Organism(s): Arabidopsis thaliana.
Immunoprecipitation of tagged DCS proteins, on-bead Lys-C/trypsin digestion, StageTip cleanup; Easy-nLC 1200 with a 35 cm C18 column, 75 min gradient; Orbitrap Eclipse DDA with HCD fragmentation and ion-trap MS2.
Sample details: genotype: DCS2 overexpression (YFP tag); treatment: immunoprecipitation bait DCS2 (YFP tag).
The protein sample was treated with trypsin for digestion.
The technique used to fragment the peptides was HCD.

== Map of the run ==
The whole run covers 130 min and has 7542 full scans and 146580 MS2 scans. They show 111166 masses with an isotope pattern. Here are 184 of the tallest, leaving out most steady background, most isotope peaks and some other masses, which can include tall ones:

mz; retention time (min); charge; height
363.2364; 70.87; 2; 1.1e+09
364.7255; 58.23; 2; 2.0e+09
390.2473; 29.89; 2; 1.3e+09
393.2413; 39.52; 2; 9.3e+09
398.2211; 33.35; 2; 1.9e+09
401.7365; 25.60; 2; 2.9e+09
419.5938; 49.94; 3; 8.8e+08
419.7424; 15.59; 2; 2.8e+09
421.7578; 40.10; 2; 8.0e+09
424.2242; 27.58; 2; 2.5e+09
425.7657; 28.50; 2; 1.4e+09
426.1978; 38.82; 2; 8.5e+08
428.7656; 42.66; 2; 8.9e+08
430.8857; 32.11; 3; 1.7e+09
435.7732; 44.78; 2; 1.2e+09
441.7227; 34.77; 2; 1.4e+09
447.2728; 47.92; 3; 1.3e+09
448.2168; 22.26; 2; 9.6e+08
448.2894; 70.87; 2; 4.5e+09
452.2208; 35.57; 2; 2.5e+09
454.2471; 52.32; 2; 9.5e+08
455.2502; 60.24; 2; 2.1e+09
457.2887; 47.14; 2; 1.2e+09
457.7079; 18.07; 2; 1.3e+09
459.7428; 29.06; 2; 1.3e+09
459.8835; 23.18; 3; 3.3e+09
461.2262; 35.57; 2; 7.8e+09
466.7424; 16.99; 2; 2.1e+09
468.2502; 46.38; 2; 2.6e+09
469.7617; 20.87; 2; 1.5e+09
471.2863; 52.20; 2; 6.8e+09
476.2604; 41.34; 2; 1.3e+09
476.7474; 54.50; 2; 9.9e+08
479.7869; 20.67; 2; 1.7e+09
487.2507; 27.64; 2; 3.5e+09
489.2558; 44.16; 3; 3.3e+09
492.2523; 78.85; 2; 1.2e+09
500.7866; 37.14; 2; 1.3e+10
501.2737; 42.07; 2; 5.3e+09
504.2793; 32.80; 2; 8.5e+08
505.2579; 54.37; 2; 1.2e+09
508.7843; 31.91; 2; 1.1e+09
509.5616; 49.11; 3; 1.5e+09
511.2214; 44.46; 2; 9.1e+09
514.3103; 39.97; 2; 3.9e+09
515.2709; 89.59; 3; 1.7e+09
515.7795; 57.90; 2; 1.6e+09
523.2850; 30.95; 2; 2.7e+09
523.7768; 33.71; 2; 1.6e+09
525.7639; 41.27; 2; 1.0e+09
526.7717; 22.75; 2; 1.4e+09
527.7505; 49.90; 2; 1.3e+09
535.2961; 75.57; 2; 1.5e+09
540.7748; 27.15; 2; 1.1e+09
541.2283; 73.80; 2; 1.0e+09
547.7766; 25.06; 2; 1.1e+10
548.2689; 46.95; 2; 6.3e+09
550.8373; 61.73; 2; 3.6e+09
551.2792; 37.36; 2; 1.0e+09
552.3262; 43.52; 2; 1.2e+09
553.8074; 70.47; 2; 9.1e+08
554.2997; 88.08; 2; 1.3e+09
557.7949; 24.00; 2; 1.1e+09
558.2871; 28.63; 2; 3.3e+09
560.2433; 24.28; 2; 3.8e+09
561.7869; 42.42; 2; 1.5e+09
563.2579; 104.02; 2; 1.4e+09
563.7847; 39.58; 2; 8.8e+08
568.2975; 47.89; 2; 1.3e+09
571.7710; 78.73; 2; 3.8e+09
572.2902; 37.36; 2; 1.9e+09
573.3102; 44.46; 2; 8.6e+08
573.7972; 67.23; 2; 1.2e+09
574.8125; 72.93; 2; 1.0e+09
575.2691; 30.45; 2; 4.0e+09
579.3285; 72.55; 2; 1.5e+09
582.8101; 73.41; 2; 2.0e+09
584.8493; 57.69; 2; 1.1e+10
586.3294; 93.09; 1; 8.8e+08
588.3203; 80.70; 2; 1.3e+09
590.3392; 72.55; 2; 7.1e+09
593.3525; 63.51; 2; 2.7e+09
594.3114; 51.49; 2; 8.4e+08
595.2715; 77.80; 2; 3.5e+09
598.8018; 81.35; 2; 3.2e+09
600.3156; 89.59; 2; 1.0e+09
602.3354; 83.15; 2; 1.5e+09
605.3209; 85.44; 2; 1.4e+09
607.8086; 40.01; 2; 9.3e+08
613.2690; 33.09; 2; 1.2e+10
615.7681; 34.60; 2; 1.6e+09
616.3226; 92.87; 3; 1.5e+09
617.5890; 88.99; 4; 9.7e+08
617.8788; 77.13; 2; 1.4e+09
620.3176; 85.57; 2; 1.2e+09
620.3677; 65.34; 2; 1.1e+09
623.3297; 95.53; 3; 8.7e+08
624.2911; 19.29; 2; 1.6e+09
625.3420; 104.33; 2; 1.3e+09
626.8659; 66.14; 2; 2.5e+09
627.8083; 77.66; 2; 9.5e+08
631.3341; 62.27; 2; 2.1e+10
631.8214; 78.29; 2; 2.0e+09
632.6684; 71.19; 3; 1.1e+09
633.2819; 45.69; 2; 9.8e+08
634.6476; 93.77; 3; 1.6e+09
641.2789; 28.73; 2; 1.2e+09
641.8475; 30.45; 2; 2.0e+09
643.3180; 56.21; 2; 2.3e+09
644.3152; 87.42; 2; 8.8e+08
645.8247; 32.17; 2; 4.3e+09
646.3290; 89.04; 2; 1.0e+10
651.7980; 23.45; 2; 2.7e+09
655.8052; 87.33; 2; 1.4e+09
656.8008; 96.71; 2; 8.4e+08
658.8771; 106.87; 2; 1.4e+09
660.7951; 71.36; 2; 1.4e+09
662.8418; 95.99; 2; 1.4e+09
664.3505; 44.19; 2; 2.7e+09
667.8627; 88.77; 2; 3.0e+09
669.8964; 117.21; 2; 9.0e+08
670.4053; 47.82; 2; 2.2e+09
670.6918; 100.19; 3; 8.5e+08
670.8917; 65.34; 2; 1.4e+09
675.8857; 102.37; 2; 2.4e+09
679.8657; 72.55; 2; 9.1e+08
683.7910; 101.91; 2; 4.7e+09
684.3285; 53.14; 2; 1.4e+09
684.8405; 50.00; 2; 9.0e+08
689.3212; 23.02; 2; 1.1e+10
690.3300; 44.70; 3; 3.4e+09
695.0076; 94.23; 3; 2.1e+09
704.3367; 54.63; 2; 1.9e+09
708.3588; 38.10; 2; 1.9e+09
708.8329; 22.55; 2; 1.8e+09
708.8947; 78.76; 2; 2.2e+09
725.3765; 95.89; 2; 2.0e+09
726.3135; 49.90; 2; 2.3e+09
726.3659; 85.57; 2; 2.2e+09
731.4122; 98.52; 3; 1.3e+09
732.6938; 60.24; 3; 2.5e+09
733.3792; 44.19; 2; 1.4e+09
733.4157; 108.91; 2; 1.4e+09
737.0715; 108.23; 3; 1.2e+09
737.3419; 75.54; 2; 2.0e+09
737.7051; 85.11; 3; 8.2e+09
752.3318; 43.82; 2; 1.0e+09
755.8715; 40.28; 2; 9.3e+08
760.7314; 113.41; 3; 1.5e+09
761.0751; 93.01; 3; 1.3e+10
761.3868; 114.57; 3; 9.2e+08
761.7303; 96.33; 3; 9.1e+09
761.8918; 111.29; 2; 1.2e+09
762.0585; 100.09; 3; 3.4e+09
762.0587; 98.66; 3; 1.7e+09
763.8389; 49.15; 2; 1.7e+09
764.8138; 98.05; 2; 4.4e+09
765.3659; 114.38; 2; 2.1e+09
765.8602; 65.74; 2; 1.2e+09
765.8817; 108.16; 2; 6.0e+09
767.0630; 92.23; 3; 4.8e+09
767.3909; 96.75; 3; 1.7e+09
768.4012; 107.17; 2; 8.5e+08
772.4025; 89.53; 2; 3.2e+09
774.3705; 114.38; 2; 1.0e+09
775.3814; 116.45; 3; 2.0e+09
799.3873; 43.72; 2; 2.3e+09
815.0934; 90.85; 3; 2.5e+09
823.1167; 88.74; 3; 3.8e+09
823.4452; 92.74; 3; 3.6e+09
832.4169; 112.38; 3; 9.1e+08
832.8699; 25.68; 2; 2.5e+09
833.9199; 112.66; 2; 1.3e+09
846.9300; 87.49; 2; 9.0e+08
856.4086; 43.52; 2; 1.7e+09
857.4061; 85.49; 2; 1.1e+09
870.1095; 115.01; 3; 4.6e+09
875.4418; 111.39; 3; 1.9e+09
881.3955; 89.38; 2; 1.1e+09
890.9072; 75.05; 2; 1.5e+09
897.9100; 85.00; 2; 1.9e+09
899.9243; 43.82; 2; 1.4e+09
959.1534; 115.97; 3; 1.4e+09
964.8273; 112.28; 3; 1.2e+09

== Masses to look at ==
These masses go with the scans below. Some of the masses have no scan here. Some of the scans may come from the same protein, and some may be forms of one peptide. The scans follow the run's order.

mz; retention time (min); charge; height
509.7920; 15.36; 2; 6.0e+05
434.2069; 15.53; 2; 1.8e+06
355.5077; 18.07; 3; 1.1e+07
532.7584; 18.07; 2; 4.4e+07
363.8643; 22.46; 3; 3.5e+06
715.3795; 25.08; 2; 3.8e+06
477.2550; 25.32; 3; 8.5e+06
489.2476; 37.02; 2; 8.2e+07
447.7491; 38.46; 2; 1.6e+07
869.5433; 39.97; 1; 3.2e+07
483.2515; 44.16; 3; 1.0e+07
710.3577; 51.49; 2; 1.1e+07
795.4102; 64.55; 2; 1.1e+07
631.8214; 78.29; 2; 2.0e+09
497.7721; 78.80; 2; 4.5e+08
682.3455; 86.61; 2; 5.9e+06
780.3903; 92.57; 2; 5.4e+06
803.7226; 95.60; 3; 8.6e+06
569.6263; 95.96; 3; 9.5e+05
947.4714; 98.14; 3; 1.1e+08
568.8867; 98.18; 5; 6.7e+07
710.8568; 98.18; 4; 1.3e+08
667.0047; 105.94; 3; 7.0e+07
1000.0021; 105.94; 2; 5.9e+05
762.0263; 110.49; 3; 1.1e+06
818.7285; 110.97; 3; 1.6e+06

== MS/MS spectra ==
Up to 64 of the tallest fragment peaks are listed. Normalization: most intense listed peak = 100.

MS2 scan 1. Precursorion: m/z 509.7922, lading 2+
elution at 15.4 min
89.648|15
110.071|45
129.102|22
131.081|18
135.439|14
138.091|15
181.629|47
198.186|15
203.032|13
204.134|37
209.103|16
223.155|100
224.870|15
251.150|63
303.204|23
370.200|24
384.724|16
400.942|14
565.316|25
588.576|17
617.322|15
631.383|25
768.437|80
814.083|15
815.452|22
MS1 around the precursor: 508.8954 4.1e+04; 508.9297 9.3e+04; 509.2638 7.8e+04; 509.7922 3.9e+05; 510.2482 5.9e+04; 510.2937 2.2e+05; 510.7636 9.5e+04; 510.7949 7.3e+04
Fragment ions:
ion	m/z
H immonium	110.071
y1-18	129.102
y2	204.134
int(HA)	209.103
a2	223.155
b2	251.150
y3	303.204
b3-18	370.200
y8^2	384.724
b6	617.322
y7	631.383
y8	768.437
b8	815.452
Proposed peptides:
- HIHAGTVVGK, 99%

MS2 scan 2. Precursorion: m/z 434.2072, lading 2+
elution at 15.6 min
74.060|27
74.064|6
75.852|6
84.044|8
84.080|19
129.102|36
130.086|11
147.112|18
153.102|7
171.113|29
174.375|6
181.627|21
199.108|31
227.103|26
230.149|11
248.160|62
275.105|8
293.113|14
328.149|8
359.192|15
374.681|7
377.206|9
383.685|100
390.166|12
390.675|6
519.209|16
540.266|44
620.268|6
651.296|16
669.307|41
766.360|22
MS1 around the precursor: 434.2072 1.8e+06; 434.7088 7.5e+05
Fragment ions:
ion	m/z
a1	74.060
E-18 immonium	84.044
K-17 immonium	84.080
y1-18	129.102
y1-17	130.086
y1	147.112
a2	171.113
b2	199.108
int(PE)	227.103
y2-18	230.149
y2	248.160
int(EY)	293.113
b3	328.149
y3-18	359.192
y6-18^2	374.681
y3	377.206
y6^2	383.685
int(PEY)	390.166
int(PEYE)	519.209
y4	540.266
y5-18	651.296
y5	669.307
y6	766.360
Proposed peptides:
- TPEYETK, 99%

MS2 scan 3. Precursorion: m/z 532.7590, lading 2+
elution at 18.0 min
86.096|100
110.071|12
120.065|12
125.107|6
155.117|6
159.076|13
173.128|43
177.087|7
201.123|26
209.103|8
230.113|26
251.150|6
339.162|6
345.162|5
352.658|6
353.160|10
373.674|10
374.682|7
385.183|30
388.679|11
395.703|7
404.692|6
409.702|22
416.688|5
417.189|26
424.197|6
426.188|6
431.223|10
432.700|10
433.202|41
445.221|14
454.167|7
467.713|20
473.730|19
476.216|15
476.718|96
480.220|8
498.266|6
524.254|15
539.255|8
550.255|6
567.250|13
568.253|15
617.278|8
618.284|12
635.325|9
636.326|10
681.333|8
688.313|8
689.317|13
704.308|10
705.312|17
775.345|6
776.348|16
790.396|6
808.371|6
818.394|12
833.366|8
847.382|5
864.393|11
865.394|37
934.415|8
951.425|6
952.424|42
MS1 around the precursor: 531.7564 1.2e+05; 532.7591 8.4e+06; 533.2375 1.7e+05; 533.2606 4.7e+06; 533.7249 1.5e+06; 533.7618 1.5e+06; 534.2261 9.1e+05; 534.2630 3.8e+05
Fragment ions:
ion	m/z
L/I immonium	86.096
H immonium	110.071
y1	120.065
y2-18	159.076
a2	173.128
y2	177.087
b2	201.123
y3-18	230.113
y4	385.183
y9^2	432.700
y10^2	476.216
y5	498.266
a6	539.255
b6	567.250
y6	635.325
y9	864.393
y10	951.425
Proposed peptides:
- LSGGDHIHAGT, 99%

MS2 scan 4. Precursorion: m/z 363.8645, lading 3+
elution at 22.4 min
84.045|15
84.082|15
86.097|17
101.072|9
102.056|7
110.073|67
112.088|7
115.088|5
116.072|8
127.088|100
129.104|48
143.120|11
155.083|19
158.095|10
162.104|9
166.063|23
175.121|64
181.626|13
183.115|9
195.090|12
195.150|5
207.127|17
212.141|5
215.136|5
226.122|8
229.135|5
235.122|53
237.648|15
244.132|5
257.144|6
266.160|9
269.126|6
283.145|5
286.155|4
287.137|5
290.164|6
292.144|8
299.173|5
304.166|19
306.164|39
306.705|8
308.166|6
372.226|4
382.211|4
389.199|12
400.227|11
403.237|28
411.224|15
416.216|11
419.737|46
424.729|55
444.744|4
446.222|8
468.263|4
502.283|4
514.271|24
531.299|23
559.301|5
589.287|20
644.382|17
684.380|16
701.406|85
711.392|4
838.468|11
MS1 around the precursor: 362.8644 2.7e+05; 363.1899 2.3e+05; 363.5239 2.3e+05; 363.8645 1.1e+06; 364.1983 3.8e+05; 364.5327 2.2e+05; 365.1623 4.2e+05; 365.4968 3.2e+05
Fragment ions:
ion	m/z
E-18 immonium	84.045
L/I immonium	86.097
Q immonium	101.072
E immonium	102.056
H immonium	110.073
R-17 immonium	112.088
a2	127.088
b2	155.083
y1-17	158.095
y1	175.121
int(HG)	195.090
int(PH-28)	207.127
int(PH)	235.122
y4-18^2	257.144
y2-18	286.155
y2-17	287.137
int(PHG)	292.144
y2	304.166
b4	389.199
y3	403.237
y7-17^2	411.224
y7^2	419.737
b5	446.222
y8^2	468.263
int(PPHGI)	502.283
y4-17	514.271
y4	531.299
b6	559.301
y5	644.382
y6-17	684.380
y6	701.406
y7	838.468
Proposed peptides:
- GPPHGIQVER, 99%

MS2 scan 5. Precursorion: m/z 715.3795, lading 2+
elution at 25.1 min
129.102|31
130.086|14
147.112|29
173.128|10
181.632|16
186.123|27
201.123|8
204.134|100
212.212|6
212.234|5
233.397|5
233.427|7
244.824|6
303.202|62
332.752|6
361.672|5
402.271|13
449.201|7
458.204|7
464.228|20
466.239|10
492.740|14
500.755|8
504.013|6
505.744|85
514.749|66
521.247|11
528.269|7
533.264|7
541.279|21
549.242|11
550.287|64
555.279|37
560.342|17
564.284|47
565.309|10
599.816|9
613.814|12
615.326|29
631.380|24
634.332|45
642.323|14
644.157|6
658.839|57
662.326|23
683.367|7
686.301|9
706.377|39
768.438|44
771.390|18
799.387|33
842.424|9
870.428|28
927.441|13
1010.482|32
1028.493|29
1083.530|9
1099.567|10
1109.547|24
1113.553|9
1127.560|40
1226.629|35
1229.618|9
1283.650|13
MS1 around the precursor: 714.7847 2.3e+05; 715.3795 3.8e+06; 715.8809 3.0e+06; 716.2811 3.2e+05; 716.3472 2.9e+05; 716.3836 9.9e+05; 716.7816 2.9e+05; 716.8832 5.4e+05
Compared with scan 3, this peptide measures about 365.24 Da heavier. Shared peaks include scan 3's b2. Shifted by that mass, divided by the ion's charge: scan 3's y9^2 to 615.326 (y13^2 here), y10^2 to 658.839 (y14^2 here).
Fragment ions:
ion	m/z
y1-18	129.102
y1-17	130.086
y1	147.112
a2	173.128
y2-18	186.123
b2	201.123
y2	204.134
y3	303.202
y4	402.271
b10^2	464.228
b11-18^2	505.744
b11^2	514.749
a6	521.247
b6	549.242
b12-18^2	555.279
y6	560.342
b12^2	564.284
b13^2	613.814
y13^2	615.326
y7	631.380
a7	634.332
b14^2	642.323
y14^2	658.839
b7	662.326
precursor-18^2	706.377
y8	768.438
a8	771.390
b8	799.387
a9	842.424
b9	870.428
b10	927.441
b11-18	1010.482
b11	1028.493
a12	1099.567
b12-18	1109.547
b12	1127.560
b13	1226.629
b14	1283.650
Proposed peptides:
- LSGGD(-18.01)HIHAGTVVGK, 85%

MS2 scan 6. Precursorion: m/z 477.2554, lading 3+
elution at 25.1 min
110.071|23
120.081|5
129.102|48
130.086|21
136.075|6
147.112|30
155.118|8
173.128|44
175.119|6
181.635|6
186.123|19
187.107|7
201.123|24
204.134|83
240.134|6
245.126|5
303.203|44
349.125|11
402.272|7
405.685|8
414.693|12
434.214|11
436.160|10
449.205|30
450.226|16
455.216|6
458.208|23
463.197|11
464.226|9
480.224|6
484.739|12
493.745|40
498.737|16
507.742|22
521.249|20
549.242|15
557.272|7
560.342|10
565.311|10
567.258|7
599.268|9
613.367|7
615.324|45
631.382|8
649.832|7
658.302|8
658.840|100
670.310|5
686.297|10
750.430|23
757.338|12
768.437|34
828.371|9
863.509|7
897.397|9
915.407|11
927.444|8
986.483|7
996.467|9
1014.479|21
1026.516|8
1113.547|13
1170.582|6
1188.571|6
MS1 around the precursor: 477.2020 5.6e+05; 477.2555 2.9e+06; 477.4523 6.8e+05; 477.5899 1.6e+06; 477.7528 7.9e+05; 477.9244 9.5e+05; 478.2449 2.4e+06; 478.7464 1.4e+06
The same neutral mass as scan 5, in a different charge state and at about the same time. The peaks in common include scan 5's y2, y3, y4, y6, y7, y8, y13^2 and y14^2.
Fragment ions:
ion	m/z
H immonium	110.071
y1-18	129.102
y1-17	130.086
y1	147.112
a2	173.128
y2-18	186.123
y2-17	187.107
b2	201.123
y2	204.134
b3-18	240.134
y3	303.203
int(GGD(-18.01)H)	349.125
y4	402.272
b10-18^2	455.216
b10^2	464.226
a6	521.249
b6	549.242
y6	560.342
y7-18	613.367
y13^2	615.324
y7	631.382
y14-18^2	649.832
y14^2	658.840
y8-18	750.430
y8	768.437
y9-18	863.509
b10	927.444
Proposed peptides:
- LSGGD(-18.01)HIHAGTVVGK, 70%

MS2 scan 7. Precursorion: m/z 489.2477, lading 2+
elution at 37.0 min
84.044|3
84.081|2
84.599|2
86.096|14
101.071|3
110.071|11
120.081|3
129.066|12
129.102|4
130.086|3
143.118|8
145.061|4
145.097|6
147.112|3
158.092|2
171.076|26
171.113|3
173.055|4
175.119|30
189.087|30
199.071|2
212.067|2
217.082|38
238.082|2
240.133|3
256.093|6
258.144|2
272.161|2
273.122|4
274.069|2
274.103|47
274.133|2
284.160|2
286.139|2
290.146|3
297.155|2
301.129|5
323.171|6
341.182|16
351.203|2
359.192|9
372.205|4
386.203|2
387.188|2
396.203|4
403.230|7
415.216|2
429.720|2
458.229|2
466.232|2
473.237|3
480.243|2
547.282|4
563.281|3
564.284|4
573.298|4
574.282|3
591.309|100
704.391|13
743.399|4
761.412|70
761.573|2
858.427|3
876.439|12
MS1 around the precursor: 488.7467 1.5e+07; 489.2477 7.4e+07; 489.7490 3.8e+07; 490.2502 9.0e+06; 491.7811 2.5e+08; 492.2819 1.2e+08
Fragment ions:
ion	m/z
L/I immonium	86.096
int(GL-28)	143.118
int(DG-28)	145.061
y1-17	158.092
int(GL)	171.113
int(DG)	173.055
y1	175.119
a2	189.087
b2-18	199.071
b2	217.082
b3-18	256.093
int(GLT)	272.161
y2-17	273.122
b3	274.103
int(DGL)	286.139
y2	290.146
a4	359.192
y7-18^2	372.205
y3-17	386.203
b4	387.188
y3	403.230
y8-18^2	429.720
y4-17	473.237
precursor-18^2	480.243
y5-18	573.298
y5-17	574.282
y5	591.309
y6	704.391
y7-18	743.399
y7	761.412
y8-18	858.427
y8	876.439
Proposed peptides:
- TDGLTSLDR, 99%

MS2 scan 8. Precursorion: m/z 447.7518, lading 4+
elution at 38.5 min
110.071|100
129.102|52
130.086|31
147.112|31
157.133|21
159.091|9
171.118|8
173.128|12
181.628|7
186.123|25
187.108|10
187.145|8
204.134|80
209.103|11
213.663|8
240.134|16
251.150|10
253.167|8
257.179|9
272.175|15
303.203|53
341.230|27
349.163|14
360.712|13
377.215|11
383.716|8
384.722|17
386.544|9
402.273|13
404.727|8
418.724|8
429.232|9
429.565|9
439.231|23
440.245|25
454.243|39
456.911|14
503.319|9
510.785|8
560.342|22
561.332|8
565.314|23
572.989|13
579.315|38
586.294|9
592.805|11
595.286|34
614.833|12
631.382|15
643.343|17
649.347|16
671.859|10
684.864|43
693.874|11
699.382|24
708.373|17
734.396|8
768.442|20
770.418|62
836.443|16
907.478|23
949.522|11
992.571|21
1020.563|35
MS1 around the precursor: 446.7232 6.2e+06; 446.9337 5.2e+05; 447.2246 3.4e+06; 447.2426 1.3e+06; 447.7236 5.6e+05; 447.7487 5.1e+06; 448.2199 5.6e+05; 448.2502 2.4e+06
Relative to scan 1, this peptide measures about 769.41 Da heavier. Recurring here: that scan's y2, y3, y7, y8 and y8^2. Shifted by that mass: that scan's b2 to 1020.563 (b10 here).
Fragment ions:
ion	m/z
H immonium	110.071
y1-18	129.102
y1-17	130.086
y1	147.112
a2	157.133
b3^2	171.118
y2-18	186.123
y2-17	187.108
y2	204.134
int(HA)	209.103
int(HI)	251.150
y3	303.203
b3	341.230
y8^2	384.722
b11^3	386.544
y4	402.273
b13^3	429.232
b13^3 13C	429.565
b9^2	454.243
y5	503.319
b10^2	510.785
y6	560.342
y17^3	572.989
b11^2	579.315
b12^2	614.833
y7	631.382
b13^2	643.343
b14-18^2	684.864
b14^2	693.874
b15-18^2	734.396
y8	768.442
b8	770.418
b9	907.478
a10	992.571
b10	1020.563
Proposed peptides:
- ALRLSGGDHIHAGTVVGK, 99%

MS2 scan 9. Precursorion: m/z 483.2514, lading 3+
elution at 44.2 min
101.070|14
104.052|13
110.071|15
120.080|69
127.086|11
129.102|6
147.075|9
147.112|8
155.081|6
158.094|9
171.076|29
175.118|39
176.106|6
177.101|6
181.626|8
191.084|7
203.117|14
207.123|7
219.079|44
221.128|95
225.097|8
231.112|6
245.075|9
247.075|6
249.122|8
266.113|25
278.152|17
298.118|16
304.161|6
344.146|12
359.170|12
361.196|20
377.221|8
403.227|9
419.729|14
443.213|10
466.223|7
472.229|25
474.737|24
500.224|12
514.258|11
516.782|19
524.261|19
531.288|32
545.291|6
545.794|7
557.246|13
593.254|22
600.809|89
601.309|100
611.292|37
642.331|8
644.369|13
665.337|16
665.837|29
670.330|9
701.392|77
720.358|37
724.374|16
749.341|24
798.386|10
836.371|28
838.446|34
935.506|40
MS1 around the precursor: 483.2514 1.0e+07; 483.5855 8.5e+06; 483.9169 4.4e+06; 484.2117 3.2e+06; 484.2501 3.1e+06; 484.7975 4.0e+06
Relative to scan 4, the neutral mass is about 358.16 Da heavier. Recurring here: that scan's y1, y2, y3, y4, y5, y6 and y7^2.
Fragment ions:
ion	m/z
Q immonium	101.070
H immonium	110.071
F immonium	120.080
y1-17	158.094
y1	175.118
a2	203.117
b2	231.112
y2	304.161
b3	359.170
y3	403.227
y7^2	419.729
y4-17	514.258
y9^2	516.782
y4	531.288
y10^2	545.291
y10^2 13C	545.794
y11-17^2	600.809
y11-17^2 13C	601.309
y5	644.369
y6	701.392
precursor^2	724.374
y7	838.446
y8	935.506
Proposed peptides:
- T(-18.01)FQGPPHGIQVER, 80%

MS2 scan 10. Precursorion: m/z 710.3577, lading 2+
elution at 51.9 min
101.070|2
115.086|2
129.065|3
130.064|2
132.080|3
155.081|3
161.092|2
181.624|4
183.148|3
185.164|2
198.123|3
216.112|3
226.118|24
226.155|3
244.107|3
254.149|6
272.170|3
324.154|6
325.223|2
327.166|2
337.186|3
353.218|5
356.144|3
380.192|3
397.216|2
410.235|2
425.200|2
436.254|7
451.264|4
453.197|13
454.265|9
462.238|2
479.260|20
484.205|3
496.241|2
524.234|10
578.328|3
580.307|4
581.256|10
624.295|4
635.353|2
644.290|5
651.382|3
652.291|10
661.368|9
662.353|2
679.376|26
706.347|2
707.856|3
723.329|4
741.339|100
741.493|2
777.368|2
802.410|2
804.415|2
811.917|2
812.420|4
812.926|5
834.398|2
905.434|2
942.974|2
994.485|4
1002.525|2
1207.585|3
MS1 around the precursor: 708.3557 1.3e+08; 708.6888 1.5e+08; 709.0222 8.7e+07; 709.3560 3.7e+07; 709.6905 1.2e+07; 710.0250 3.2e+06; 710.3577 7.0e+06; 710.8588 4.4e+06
Fragment ions:
ion	m/z
Q immonium	101.070
int(AG)	129.065
int(PG)	155.081
y2	161.092
int(PQ-28)	198.123
int(PQ)	226.118
int(PGV)	254.149
int(PPE)	324.154
int(TPQ)	327.166
int(PEE)	356.144
int(PQPG)	380.192
int(PPEE)	453.197
int(PQPGV)	479.260
int(PEEAG)	484.205
int(PPEEA)	524.234
b6	580.307
int(PPEEAG)	581.256
y7	644.290
a7	651.382
b7-18	661.368
b7-17	662.353
b7	679.376
y8-18	723.329
y8	741.339
y11	994.485
b10	1002.525
Proposed peptides:
- VTPQPGVPPEEAGAA, 90%

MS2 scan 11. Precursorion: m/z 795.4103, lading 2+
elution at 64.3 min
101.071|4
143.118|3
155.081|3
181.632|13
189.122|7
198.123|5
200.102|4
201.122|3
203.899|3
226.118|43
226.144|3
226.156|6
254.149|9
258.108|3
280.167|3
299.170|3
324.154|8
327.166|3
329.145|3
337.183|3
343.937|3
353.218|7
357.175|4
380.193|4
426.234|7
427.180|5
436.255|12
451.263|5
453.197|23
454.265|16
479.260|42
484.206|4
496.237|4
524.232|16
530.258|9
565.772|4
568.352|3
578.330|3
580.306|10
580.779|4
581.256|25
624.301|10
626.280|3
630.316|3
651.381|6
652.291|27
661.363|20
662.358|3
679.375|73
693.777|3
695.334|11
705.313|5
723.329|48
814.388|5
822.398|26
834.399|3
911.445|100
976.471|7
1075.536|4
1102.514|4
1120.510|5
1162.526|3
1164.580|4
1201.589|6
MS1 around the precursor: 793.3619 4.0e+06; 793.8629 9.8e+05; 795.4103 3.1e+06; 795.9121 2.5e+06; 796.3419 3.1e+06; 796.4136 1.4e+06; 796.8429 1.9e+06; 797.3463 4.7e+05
Compared with scan 10, this peptide measures about 170.11 Da heavier. The peaks in common include that scan's b6 and b7. Shifted by that mass: scan 10's y7 to 814.388 (y9 here), y8 to 911.445 (y10 here), y11 to 1164.580 (y13 here).
Fragment ions:
ion	m/z
Q immonium	101.071
y2	189.122
int(AGA)	200.102
b2	201.122
int(PGV)	254.149
int(EAG)	258.108
b3-18	280.167
int(GAAV)	299.170
int(PPE)	324.154
int(TPQ)	327.166
int(EAGA)	329.145
int(PQPG)	380.193
b4	426.234
int(PEEA)	427.180
int(PPEE)	453.197
int(PQPGV)	479.260
int(PPEEA)	524.232
b6	580.306
int(PPEEAG)	581.256
a7	651.381
b7-18	661.363
b7-17	662.358
b7	679.375
y9	814.388
y10	911.445
y13	1164.580
Proposed peptides:
- VTPQPGVPPEEAGAAVA, 90%

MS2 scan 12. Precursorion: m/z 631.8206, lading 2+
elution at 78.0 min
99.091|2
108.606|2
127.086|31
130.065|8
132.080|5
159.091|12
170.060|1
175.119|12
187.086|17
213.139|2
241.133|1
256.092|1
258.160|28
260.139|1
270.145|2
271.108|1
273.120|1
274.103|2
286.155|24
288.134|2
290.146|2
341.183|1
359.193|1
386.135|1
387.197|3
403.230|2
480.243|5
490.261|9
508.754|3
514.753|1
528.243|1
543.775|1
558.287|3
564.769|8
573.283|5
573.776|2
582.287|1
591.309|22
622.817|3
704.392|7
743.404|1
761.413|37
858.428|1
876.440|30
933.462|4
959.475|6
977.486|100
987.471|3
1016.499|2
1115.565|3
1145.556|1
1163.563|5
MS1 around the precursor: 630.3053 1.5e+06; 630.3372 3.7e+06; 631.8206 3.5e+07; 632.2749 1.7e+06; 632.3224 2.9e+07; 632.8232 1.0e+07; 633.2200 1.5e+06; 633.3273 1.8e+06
Relative to scan 7, the neutral mass is about 285.15 Da heavier. The peaks in common include that scan's y1, y2, y3, y5, y6, y7 and y8.
Fragment ions:
ion	m/z
W immonium	159.091
y1	175.119
int(TDG-18)	256.092
a2	258.160
int(WT-28)	260.139
y2-17	273.120
int(TDG)	274.103
b2	286.155
int(WT)	288.134
y2	290.146
int(GLTS)	359.193
y3	403.230
y9-18^2	480.243
y4	490.261
y10-18^2	573.283
y10-17^2	573.776
y10^2	582.287
y5	591.309
precursor-18^2	622.817
y6	704.392
y7-18	743.404
y7	761.413
y8-18	858.428
y8	876.440
y9-18	959.475
y9	977.486
y10-18	1145.556
y10	1163.563
Proposed peptides:
- VWTDGLTSLDR, 99%

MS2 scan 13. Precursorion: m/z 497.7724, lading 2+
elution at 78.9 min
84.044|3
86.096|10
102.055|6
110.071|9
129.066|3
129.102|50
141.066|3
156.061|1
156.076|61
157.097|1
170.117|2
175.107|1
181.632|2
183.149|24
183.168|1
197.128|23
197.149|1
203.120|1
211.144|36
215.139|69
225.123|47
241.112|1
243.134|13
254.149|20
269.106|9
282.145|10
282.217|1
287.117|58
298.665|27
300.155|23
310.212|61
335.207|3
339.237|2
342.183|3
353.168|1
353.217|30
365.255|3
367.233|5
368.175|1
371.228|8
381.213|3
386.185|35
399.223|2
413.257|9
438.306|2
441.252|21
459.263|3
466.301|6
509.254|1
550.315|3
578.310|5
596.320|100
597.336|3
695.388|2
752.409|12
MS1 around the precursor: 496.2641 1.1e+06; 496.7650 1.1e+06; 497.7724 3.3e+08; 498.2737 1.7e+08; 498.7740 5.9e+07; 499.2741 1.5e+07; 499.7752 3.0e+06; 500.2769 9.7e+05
Fragment ions:
ion	m/z
E-18 immonium	84.044
L/I immonium	86.096
a1	102.055
H immonium	110.071
int(GV-28)	129.102
y1	156.076
int(GV)	157.097
int(PI-28)	183.149
int(VP)	197.128
int(PI)	211.144
a2	215.139
b2-18	225.123
b2	243.134
int(GVP)	254.149
y2-18	269.106
b3-18	282.145
y2	287.117
y5^2	298.665
b3	300.155
int(VPI)	310.212
int(LGVP)	367.233
y3-18	368.175
a4	371.228
b4-18	381.213
y3	386.185
b4	399.223
int(PIVM)	441.252
y5	596.320
y6	695.388
y7	752.409
Proposed peptides:
- ELGVPIVMH, 99%

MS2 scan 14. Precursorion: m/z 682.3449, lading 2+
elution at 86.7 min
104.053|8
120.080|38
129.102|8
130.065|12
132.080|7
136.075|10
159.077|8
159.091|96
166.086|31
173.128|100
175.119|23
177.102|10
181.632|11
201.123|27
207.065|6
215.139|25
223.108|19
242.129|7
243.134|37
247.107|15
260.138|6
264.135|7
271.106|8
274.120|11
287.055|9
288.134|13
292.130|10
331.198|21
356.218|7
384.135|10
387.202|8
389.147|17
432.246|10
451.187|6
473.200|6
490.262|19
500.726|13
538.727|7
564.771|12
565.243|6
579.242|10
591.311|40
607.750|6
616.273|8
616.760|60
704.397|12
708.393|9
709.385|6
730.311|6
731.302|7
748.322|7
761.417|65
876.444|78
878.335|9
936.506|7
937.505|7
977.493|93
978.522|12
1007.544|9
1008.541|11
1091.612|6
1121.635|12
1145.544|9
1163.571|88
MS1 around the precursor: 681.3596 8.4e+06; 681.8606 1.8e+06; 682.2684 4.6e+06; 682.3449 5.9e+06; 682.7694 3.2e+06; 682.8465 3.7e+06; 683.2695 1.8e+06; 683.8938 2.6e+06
Against scan 12, this peptide measures about 101.05 Da heavier. Recurring here: that scan's y1, y4, y5, y6, y7, y8, y9 and y10. Shifted by that mass: that scan's b2 to 387.202 (b3 here).
Fragment ions:
ion	m/z
W immonium	159.091
a2	173.128
y1	175.119
b2	201.123
int(LT)	215.139
int(WT-28)	260.138
int(WT)	288.134
b3	387.202
y4	490.262
y5	591.311
y6	704.397
y7	761.417
y8	876.444
y9	977.493
y10	1163.571
Proposed peptides:
- TVWTDGLTSLDR, 99%

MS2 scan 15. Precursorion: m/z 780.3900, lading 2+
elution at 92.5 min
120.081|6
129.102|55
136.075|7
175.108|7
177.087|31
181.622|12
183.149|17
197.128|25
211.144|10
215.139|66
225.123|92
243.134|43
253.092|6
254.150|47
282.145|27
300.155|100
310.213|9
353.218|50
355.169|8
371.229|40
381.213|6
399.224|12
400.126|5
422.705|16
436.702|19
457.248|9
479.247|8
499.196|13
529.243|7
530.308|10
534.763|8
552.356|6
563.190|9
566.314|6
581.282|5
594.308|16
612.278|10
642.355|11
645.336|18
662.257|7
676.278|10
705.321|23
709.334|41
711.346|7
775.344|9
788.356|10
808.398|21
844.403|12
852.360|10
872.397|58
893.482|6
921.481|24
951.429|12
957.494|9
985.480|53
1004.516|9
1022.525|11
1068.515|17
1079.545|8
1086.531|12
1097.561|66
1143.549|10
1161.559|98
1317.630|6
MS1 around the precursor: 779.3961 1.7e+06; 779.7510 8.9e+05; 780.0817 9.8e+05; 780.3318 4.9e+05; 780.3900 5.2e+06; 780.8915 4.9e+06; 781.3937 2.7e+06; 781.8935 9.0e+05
Compared with scan 13, the neutral mass is about 565.24 Da heavier. Shared peaks include scan 13's b2, b3 and b4. Moved by the same mass, divided by the ion's charge: that scan's y2 to 852.360 (y7 here), y3 to 951.429 (y8 here), y5 to 1161.559 (y10 here), y5^2 to 581.282 (y10^2 here).
Fragment ions:
ion	m/z
Y immonium	136.075
y2	177.087
a2	215.139
b2-18	225.123
b2	243.134
int(GVP)	254.150
b3-18	282.145
b3	300.155
int(VPI)	310.213
a4	371.229
b4-18	381.213
b4	399.224
int(M(+15.99)HD)	400.126
int(PIVM(+15.99))	457.248
int(VM(+15.99)HD)	499.196
int(HDYL)	529.243
int(M(+15.99)HDY)	563.190
y10^2	581.282
int(PIVM(+15.99)H)	594.308
y6	705.321
int(PIVM(+15.99)HD)	709.334
y7-64	788.356
y7	852.360
y8	951.429
y10-64	1097.561
y10-18	1143.549
y10	1161.559
Proposed peptides:
- ELGVPIVM(+15.99)HDYLTG, 99%

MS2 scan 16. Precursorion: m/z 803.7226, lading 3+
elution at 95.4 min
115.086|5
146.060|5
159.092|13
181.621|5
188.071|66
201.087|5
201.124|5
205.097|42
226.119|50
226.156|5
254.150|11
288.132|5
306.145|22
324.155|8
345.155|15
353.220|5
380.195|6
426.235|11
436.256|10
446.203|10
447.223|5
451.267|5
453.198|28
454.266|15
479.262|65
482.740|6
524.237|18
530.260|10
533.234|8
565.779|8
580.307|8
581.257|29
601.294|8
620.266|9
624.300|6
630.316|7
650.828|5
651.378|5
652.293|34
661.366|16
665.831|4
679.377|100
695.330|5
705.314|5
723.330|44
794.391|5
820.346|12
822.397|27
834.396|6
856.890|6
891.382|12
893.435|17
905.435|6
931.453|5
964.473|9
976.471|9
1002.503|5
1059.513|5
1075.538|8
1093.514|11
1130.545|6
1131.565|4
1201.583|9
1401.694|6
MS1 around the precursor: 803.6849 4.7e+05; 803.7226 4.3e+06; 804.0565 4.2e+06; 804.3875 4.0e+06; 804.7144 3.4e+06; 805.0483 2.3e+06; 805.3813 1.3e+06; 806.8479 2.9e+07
Compared with scan 11, the neutral mass is about 819.34 Da heavier. Shared peaks include scan 11's b2, b4, b6 and b7.
Fragment ions:
ion	m/z
W immonium	159.092
b2	201.124
y1	205.097
int(PGV)	254.150
y2-18	288.132
y2	306.145
int(PPE)	324.155
y3-18	345.155
int(PQPG)	380.195
b4	426.235
y4-18	446.203
int(PPEE)	453.198
int(PQPGV)	479.262
int(PPEEA)	524.237
y5-18	533.234
b6	580.307
int(PPEEAG)	581.257
y6-18	620.266
a7	651.378
b7-18	661.366
b7	679.377
y8-18	820.346
y9-18	891.382
b11	1131.565
b15	1401.694
Proposed peptides:
- VTPQPGVPPEEAGAAVAAESSTGTW, 90%

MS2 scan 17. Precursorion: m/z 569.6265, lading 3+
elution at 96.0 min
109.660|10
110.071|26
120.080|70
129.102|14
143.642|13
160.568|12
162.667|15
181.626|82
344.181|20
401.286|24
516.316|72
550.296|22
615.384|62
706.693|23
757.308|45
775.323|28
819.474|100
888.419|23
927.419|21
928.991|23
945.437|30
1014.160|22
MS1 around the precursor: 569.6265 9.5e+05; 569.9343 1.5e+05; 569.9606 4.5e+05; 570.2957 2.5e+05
Fragment ions:
ion	m/z
F immonium	120.080
y3	401.286
y4	516.316
y5	615.384
b7-18	757.308
b7	775.323
y7	819.474
b8	888.419
b9-18	927.419
b9	945.437
Proposed peptides:
- EGDRESTLGFVDLLR, 90%

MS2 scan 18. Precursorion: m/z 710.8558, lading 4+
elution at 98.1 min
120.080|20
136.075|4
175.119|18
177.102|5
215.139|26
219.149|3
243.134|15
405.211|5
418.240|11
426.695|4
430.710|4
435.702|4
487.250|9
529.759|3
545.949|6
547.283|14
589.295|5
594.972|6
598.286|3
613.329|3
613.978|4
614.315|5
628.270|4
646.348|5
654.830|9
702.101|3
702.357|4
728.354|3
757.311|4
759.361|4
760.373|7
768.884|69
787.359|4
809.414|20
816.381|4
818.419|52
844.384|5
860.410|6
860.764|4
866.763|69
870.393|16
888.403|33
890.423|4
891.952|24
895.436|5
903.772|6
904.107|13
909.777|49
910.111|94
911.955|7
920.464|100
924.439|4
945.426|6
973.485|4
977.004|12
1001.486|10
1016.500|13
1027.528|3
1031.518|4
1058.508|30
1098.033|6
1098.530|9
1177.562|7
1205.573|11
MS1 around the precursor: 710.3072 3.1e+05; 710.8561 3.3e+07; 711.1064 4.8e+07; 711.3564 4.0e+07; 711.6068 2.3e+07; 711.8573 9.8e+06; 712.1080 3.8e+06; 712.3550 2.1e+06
Fragment ions:
ion	m/z
F immonium	120.080
Y immonium	136.075
y1	175.119
a2	215.139
b2	243.134
y6^2	405.211
y3	418.240
b8-18^2	435.702
b10^2	529.759
y13^3	545.949
y4	547.283
y14^3	594.972
y9^2	598.286
y15^3	613.978
y15^3 13C	614.315
y5	646.348
y10^2	654.830
a7	759.361
y12-17^2	760.373
y12^2	768.884
b7	787.359
y6	809.414
y13^2	818.419
a8	860.410
y22^3	866.763
b8-18	870.393
b8	888.403
y14^2	891.952
y23^3	909.777
y23^3 13C	910.111
y15-17^2	911.955
y15^2	920.464
y7	924.439
y16^2	977.004
b9	1001.486
b18^2	1016.500
y17^2	1027.528
b10	1058.508
b19^2	1098.033
b19^2 13C	1098.530
y9-18	1177.562
b11	1205.573
Proposed peptides:
- LEGDRESTLGFVDLLRDDYVEKDR, 99%

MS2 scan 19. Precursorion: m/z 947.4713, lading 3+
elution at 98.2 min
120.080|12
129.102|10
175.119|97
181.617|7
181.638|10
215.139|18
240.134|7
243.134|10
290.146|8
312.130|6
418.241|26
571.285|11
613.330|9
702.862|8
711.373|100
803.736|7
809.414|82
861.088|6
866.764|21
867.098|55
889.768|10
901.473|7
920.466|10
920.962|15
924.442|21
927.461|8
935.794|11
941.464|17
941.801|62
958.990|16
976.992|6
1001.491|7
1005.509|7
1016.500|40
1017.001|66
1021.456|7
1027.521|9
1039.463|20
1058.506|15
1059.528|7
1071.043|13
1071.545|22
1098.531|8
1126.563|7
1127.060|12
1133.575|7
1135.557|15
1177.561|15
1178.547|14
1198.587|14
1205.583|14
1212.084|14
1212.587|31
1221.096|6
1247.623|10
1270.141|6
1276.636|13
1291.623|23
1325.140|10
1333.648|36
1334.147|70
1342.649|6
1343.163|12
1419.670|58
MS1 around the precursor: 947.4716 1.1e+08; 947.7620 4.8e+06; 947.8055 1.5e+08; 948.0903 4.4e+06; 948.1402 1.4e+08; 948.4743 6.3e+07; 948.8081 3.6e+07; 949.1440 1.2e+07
Same neutral mass as scan 18, in a different charge state and at about the same time. Shared peaks include scan 18's y1, y3, y6, y7, y15^2, y16^2, y17^2 and y22^3.
Fragment ions:
ion	m/z
F immonium	120.080
y1	175.119
a2	215.139
b2	243.134
y2	290.146
y3	418.241
b5	571.285
y11-17^2	702.862
y11^2	711.373
y6	809.414
y22^3	866.764
y22^3 13C	867.098
b16^2	901.473
y15^2	920.466
y15^2 13C	920.962
y7	924.442
precursor-18^3	941.464
precursor-17^3	941.801
b17^2	958.990
y16^2	976.992
b9	1001.491
b18^2	1016.500
b18^2 13C	1017.001
y8-18	1021.456
y17^2	1027.521
y8	1039.463
b10	1058.506
y18^2	1071.043
y18^2 13C	1071.545
y19-18^2	1126.563
y19-17^2	1127.060
y19^2	1135.557
y9-18	1177.561
y9-17	1178.547
b11	1205.583
b21^2	1212.084
b21^2 13C	1212.587
y10-17	1291.623
b23-17^2	1325.140
b23^2	1333.648
b23^2 13C	1334.147
b13	1419.670
Proposed peptides:
- LEGDRESTLGFVDLLRDDYVEKDR, 99%

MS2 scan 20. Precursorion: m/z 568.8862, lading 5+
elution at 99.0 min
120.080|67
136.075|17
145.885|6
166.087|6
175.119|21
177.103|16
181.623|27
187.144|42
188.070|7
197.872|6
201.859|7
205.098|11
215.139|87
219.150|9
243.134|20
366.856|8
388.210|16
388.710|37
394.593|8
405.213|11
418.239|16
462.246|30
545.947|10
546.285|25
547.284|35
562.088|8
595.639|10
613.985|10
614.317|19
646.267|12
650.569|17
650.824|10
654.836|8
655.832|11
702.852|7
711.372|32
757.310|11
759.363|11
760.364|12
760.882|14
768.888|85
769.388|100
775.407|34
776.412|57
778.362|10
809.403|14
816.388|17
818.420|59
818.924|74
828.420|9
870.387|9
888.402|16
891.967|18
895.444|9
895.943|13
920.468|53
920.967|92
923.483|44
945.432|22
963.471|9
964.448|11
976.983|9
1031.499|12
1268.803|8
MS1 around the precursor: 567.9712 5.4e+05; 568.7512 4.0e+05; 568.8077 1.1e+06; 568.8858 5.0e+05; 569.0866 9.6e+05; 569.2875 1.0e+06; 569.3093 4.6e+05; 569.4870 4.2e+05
The same neutral mass as scan 18, in a different charge state. Shared peaks include that scan's y6^2, y10^2, y12^2, y13^2, y13^3, y14^2, y15^2 and y15^3.
Fragment ions:
ion	m/z
F immonium	120.080
Y immonium	136.075
y1	175.119
a2	215.139
b2	243.134
y6^2	405.213
y3	418.239
y13^3	545.947
y4	547.284
y15^3	613.985
y15^3 13C	614.317
y10^2	654.836
y11-17^2	702.852
y11^2	711.372
y12-17^2	760.364
y12^2	768.888
y12^2 13C	769.388
y6	809.403
y13^2	818.420
y13^2 13C	818.924
b8-18	870.387
b8	888.402
y14^2	891.967
y15^2	920.468
y15^2 13C	920.967
Proposed peptides:
- LEGDRESTLGFVDLLRDDYVEKDR, 99%

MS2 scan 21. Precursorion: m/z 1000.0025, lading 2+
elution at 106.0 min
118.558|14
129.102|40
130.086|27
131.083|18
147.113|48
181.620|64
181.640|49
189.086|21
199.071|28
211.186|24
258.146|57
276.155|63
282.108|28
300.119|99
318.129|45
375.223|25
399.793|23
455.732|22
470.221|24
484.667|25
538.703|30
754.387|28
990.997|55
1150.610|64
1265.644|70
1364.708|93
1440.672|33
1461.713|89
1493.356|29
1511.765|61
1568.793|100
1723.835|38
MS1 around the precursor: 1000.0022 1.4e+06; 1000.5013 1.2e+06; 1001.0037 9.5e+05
Fragment ions:
ion	m/z
y1-18	129.102
y1-17	130.086
y1	147.113
a2	189.086
b2-18	199.071
y2-18	258.146
y2	276.155
b3-18	300.119
b3	318.129
y3	375.223
b5-18	470.221
precursor-18^2	990.997
y9	1150.610
y10	1265.644
y11	1364.708
b13	1461.713
y12	1511.765
y13	1568.793
b15	1723.835
Proposed peptides:
- ESTLGFVDLLRDDYVEK, 99%

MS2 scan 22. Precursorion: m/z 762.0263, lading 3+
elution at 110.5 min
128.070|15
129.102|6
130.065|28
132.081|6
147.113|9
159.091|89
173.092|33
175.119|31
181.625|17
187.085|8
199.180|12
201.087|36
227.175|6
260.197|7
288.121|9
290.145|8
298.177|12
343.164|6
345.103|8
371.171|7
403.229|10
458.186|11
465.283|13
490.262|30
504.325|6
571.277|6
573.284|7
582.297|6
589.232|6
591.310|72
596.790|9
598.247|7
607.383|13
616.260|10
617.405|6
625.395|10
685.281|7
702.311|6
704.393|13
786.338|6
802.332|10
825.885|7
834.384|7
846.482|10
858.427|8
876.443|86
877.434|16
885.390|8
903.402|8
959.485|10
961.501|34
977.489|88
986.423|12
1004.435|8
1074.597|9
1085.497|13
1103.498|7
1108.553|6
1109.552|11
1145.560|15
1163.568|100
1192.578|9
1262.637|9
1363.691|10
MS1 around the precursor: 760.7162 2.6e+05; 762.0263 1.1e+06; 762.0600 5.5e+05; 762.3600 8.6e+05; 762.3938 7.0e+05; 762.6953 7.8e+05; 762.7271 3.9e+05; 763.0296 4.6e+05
Relative to scan 14, the neutral mass is about 920.38 Da heavier. The peaks in common include that scan's y1, y4, y5, y6, y8, y9 and y10.
Fragment ions:
ion	m/z
W immonium	159.091
a2	173.092
y1	175.119
b2	201.087
b3	288.121
y2	290.145
y3	403.229
b5-18	458.186
y4	490.262
y10-18^2	573.284
y5	591.310
b7-18	616.260
y6	704.393
b8-18	802.332
y8-18	858.427
y8	876.443
y9-18	959.485
y9	977.489
b10-18	1004.435
b11-18	1103.498
y10-18	1145.560
y10	1163.568
y11	1262.637
y12	1363.691
Proposed peptides:
- AESSTGTWTTVWTDGLTSLDR, 99%

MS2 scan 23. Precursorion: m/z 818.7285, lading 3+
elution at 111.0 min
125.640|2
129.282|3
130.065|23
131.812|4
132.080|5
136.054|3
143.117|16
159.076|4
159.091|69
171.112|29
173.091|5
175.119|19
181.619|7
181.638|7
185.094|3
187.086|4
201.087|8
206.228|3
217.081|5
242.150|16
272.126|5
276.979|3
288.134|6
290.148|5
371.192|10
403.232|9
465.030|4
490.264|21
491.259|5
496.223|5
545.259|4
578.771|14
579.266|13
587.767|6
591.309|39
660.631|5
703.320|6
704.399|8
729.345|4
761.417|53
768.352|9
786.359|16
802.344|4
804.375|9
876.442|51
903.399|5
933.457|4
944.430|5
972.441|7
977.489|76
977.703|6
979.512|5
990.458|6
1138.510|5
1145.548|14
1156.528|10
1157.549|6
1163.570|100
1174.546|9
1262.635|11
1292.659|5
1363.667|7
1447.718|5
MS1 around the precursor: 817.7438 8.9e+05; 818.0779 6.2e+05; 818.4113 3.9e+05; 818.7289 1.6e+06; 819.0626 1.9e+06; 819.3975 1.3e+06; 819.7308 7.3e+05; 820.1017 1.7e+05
Against scan 22, the neutral mass is about 170.11 Da heavier. Recurring here: scan 22's y4, y5, y6, y8, y9, y10, y11 and y12. Moved by the same mass: scan 22's b2 to 371.192 (b4 here).
Fragment ions:
ion	m/z
a2	143.117
int(TG)	159.076
W immonium	159.091
b2	171.112
int(AE-28)	173.091
y1	175.119
int(AE)	201.087
int(ES)	217.081
b3	242.150
int(AAE)	272.126
int(TW)	288.134
y2	290.148
b4	371.192
y3	403.232
y4	490.264
b6	545.259
y5	591.309
b8	703.320
y6	704.399
y7	761.417
b9-18	786.359
b9	804.375
y8	876.442
b10-18	972.441
y9	977.489
b10	990.458
y10-18	1145.548
y10	1163.570
b12-18	1174.546
y11	1262.635
y12	1363.667
y13-17	1447.718
Proposed peptides:
- VAAESSTGTWTTVWTDGLTSLDR, 99%

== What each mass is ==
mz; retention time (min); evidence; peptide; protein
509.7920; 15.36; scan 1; HIHAGTVVGK; rbcL
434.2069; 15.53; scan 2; TPEYETK; rbcL
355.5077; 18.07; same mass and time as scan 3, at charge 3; LSGGDHIHAGT; rbcL
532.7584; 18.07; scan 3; LSGGDHIHAGT; rbcL
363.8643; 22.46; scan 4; GPPHGIQVER; rbcL
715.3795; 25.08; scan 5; LSGGD(-18.01)HIHAGTVVGK; rbcL
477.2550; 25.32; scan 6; LSGGD(-18.01)HIHAGTVVGK (uncertain); rbcL, if the peptide is right
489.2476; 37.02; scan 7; TDGLTSLDR; rbcL
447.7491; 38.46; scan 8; ALRLSGGDHIHAGTVVGK; rbcL
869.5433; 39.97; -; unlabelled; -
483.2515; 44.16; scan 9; T(-18.01)FQGPPHGIQVER (uncertain); rbcL, if the peptide is right
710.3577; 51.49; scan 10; VTPQPGVPPEEAGAA; rbcL
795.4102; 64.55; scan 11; VTPQPGVPPEEAGAAVA; rbcL
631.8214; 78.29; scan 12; VWTDGLTSLDR; rbcL
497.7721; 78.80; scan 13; ELGVPIVMH; rbcL (or a close relative)
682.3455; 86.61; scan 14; TVWTDGLTSLDR; rbcL
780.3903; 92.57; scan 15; ELGVPIVM(+15.99)HDYLTG; rbcL
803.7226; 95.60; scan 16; VTPQPGVPPEEAGAAVAAESSTGTW; rbcL
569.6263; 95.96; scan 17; EGDRESTLGFVDLLR; rbcL
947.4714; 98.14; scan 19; LEGDRESTLGFVDLLRDDYVEKDR; rbcL
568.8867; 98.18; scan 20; LEGDRESTLGFVDLLRDDYVEKDR; rbcL
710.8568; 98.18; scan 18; LEGDRESTLGFVDLLRDDYVEKDR; rbcL
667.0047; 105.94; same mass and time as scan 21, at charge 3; ESTLGFVDLLRDDYVEK; rbcL
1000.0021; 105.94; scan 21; ESTLGFVDLLRDDYVEK; rbcL
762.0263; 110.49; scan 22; AESSTGTWTTVWTDGLTSLDR; rbcL
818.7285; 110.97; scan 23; VAAESSTGTWTTVWTDGLTSLDR; rbcL

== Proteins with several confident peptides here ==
- Scans 1, 2, 3, 4, 5, 7, 8, 10, 11, 12, 13, 14, 15, 16, 17, 18, 19, 20, 21, 22 and 23: 19 peptides of Ribulose bisphosphate carboxylase large chain (rbcL, O03042). These scans cover residues 26-32, 42-79, 150-159, 259-272 and 317-358 of its 479 residues. 1 of the peptides could also come from a close relative. Scans 6 and 9 may belong here too.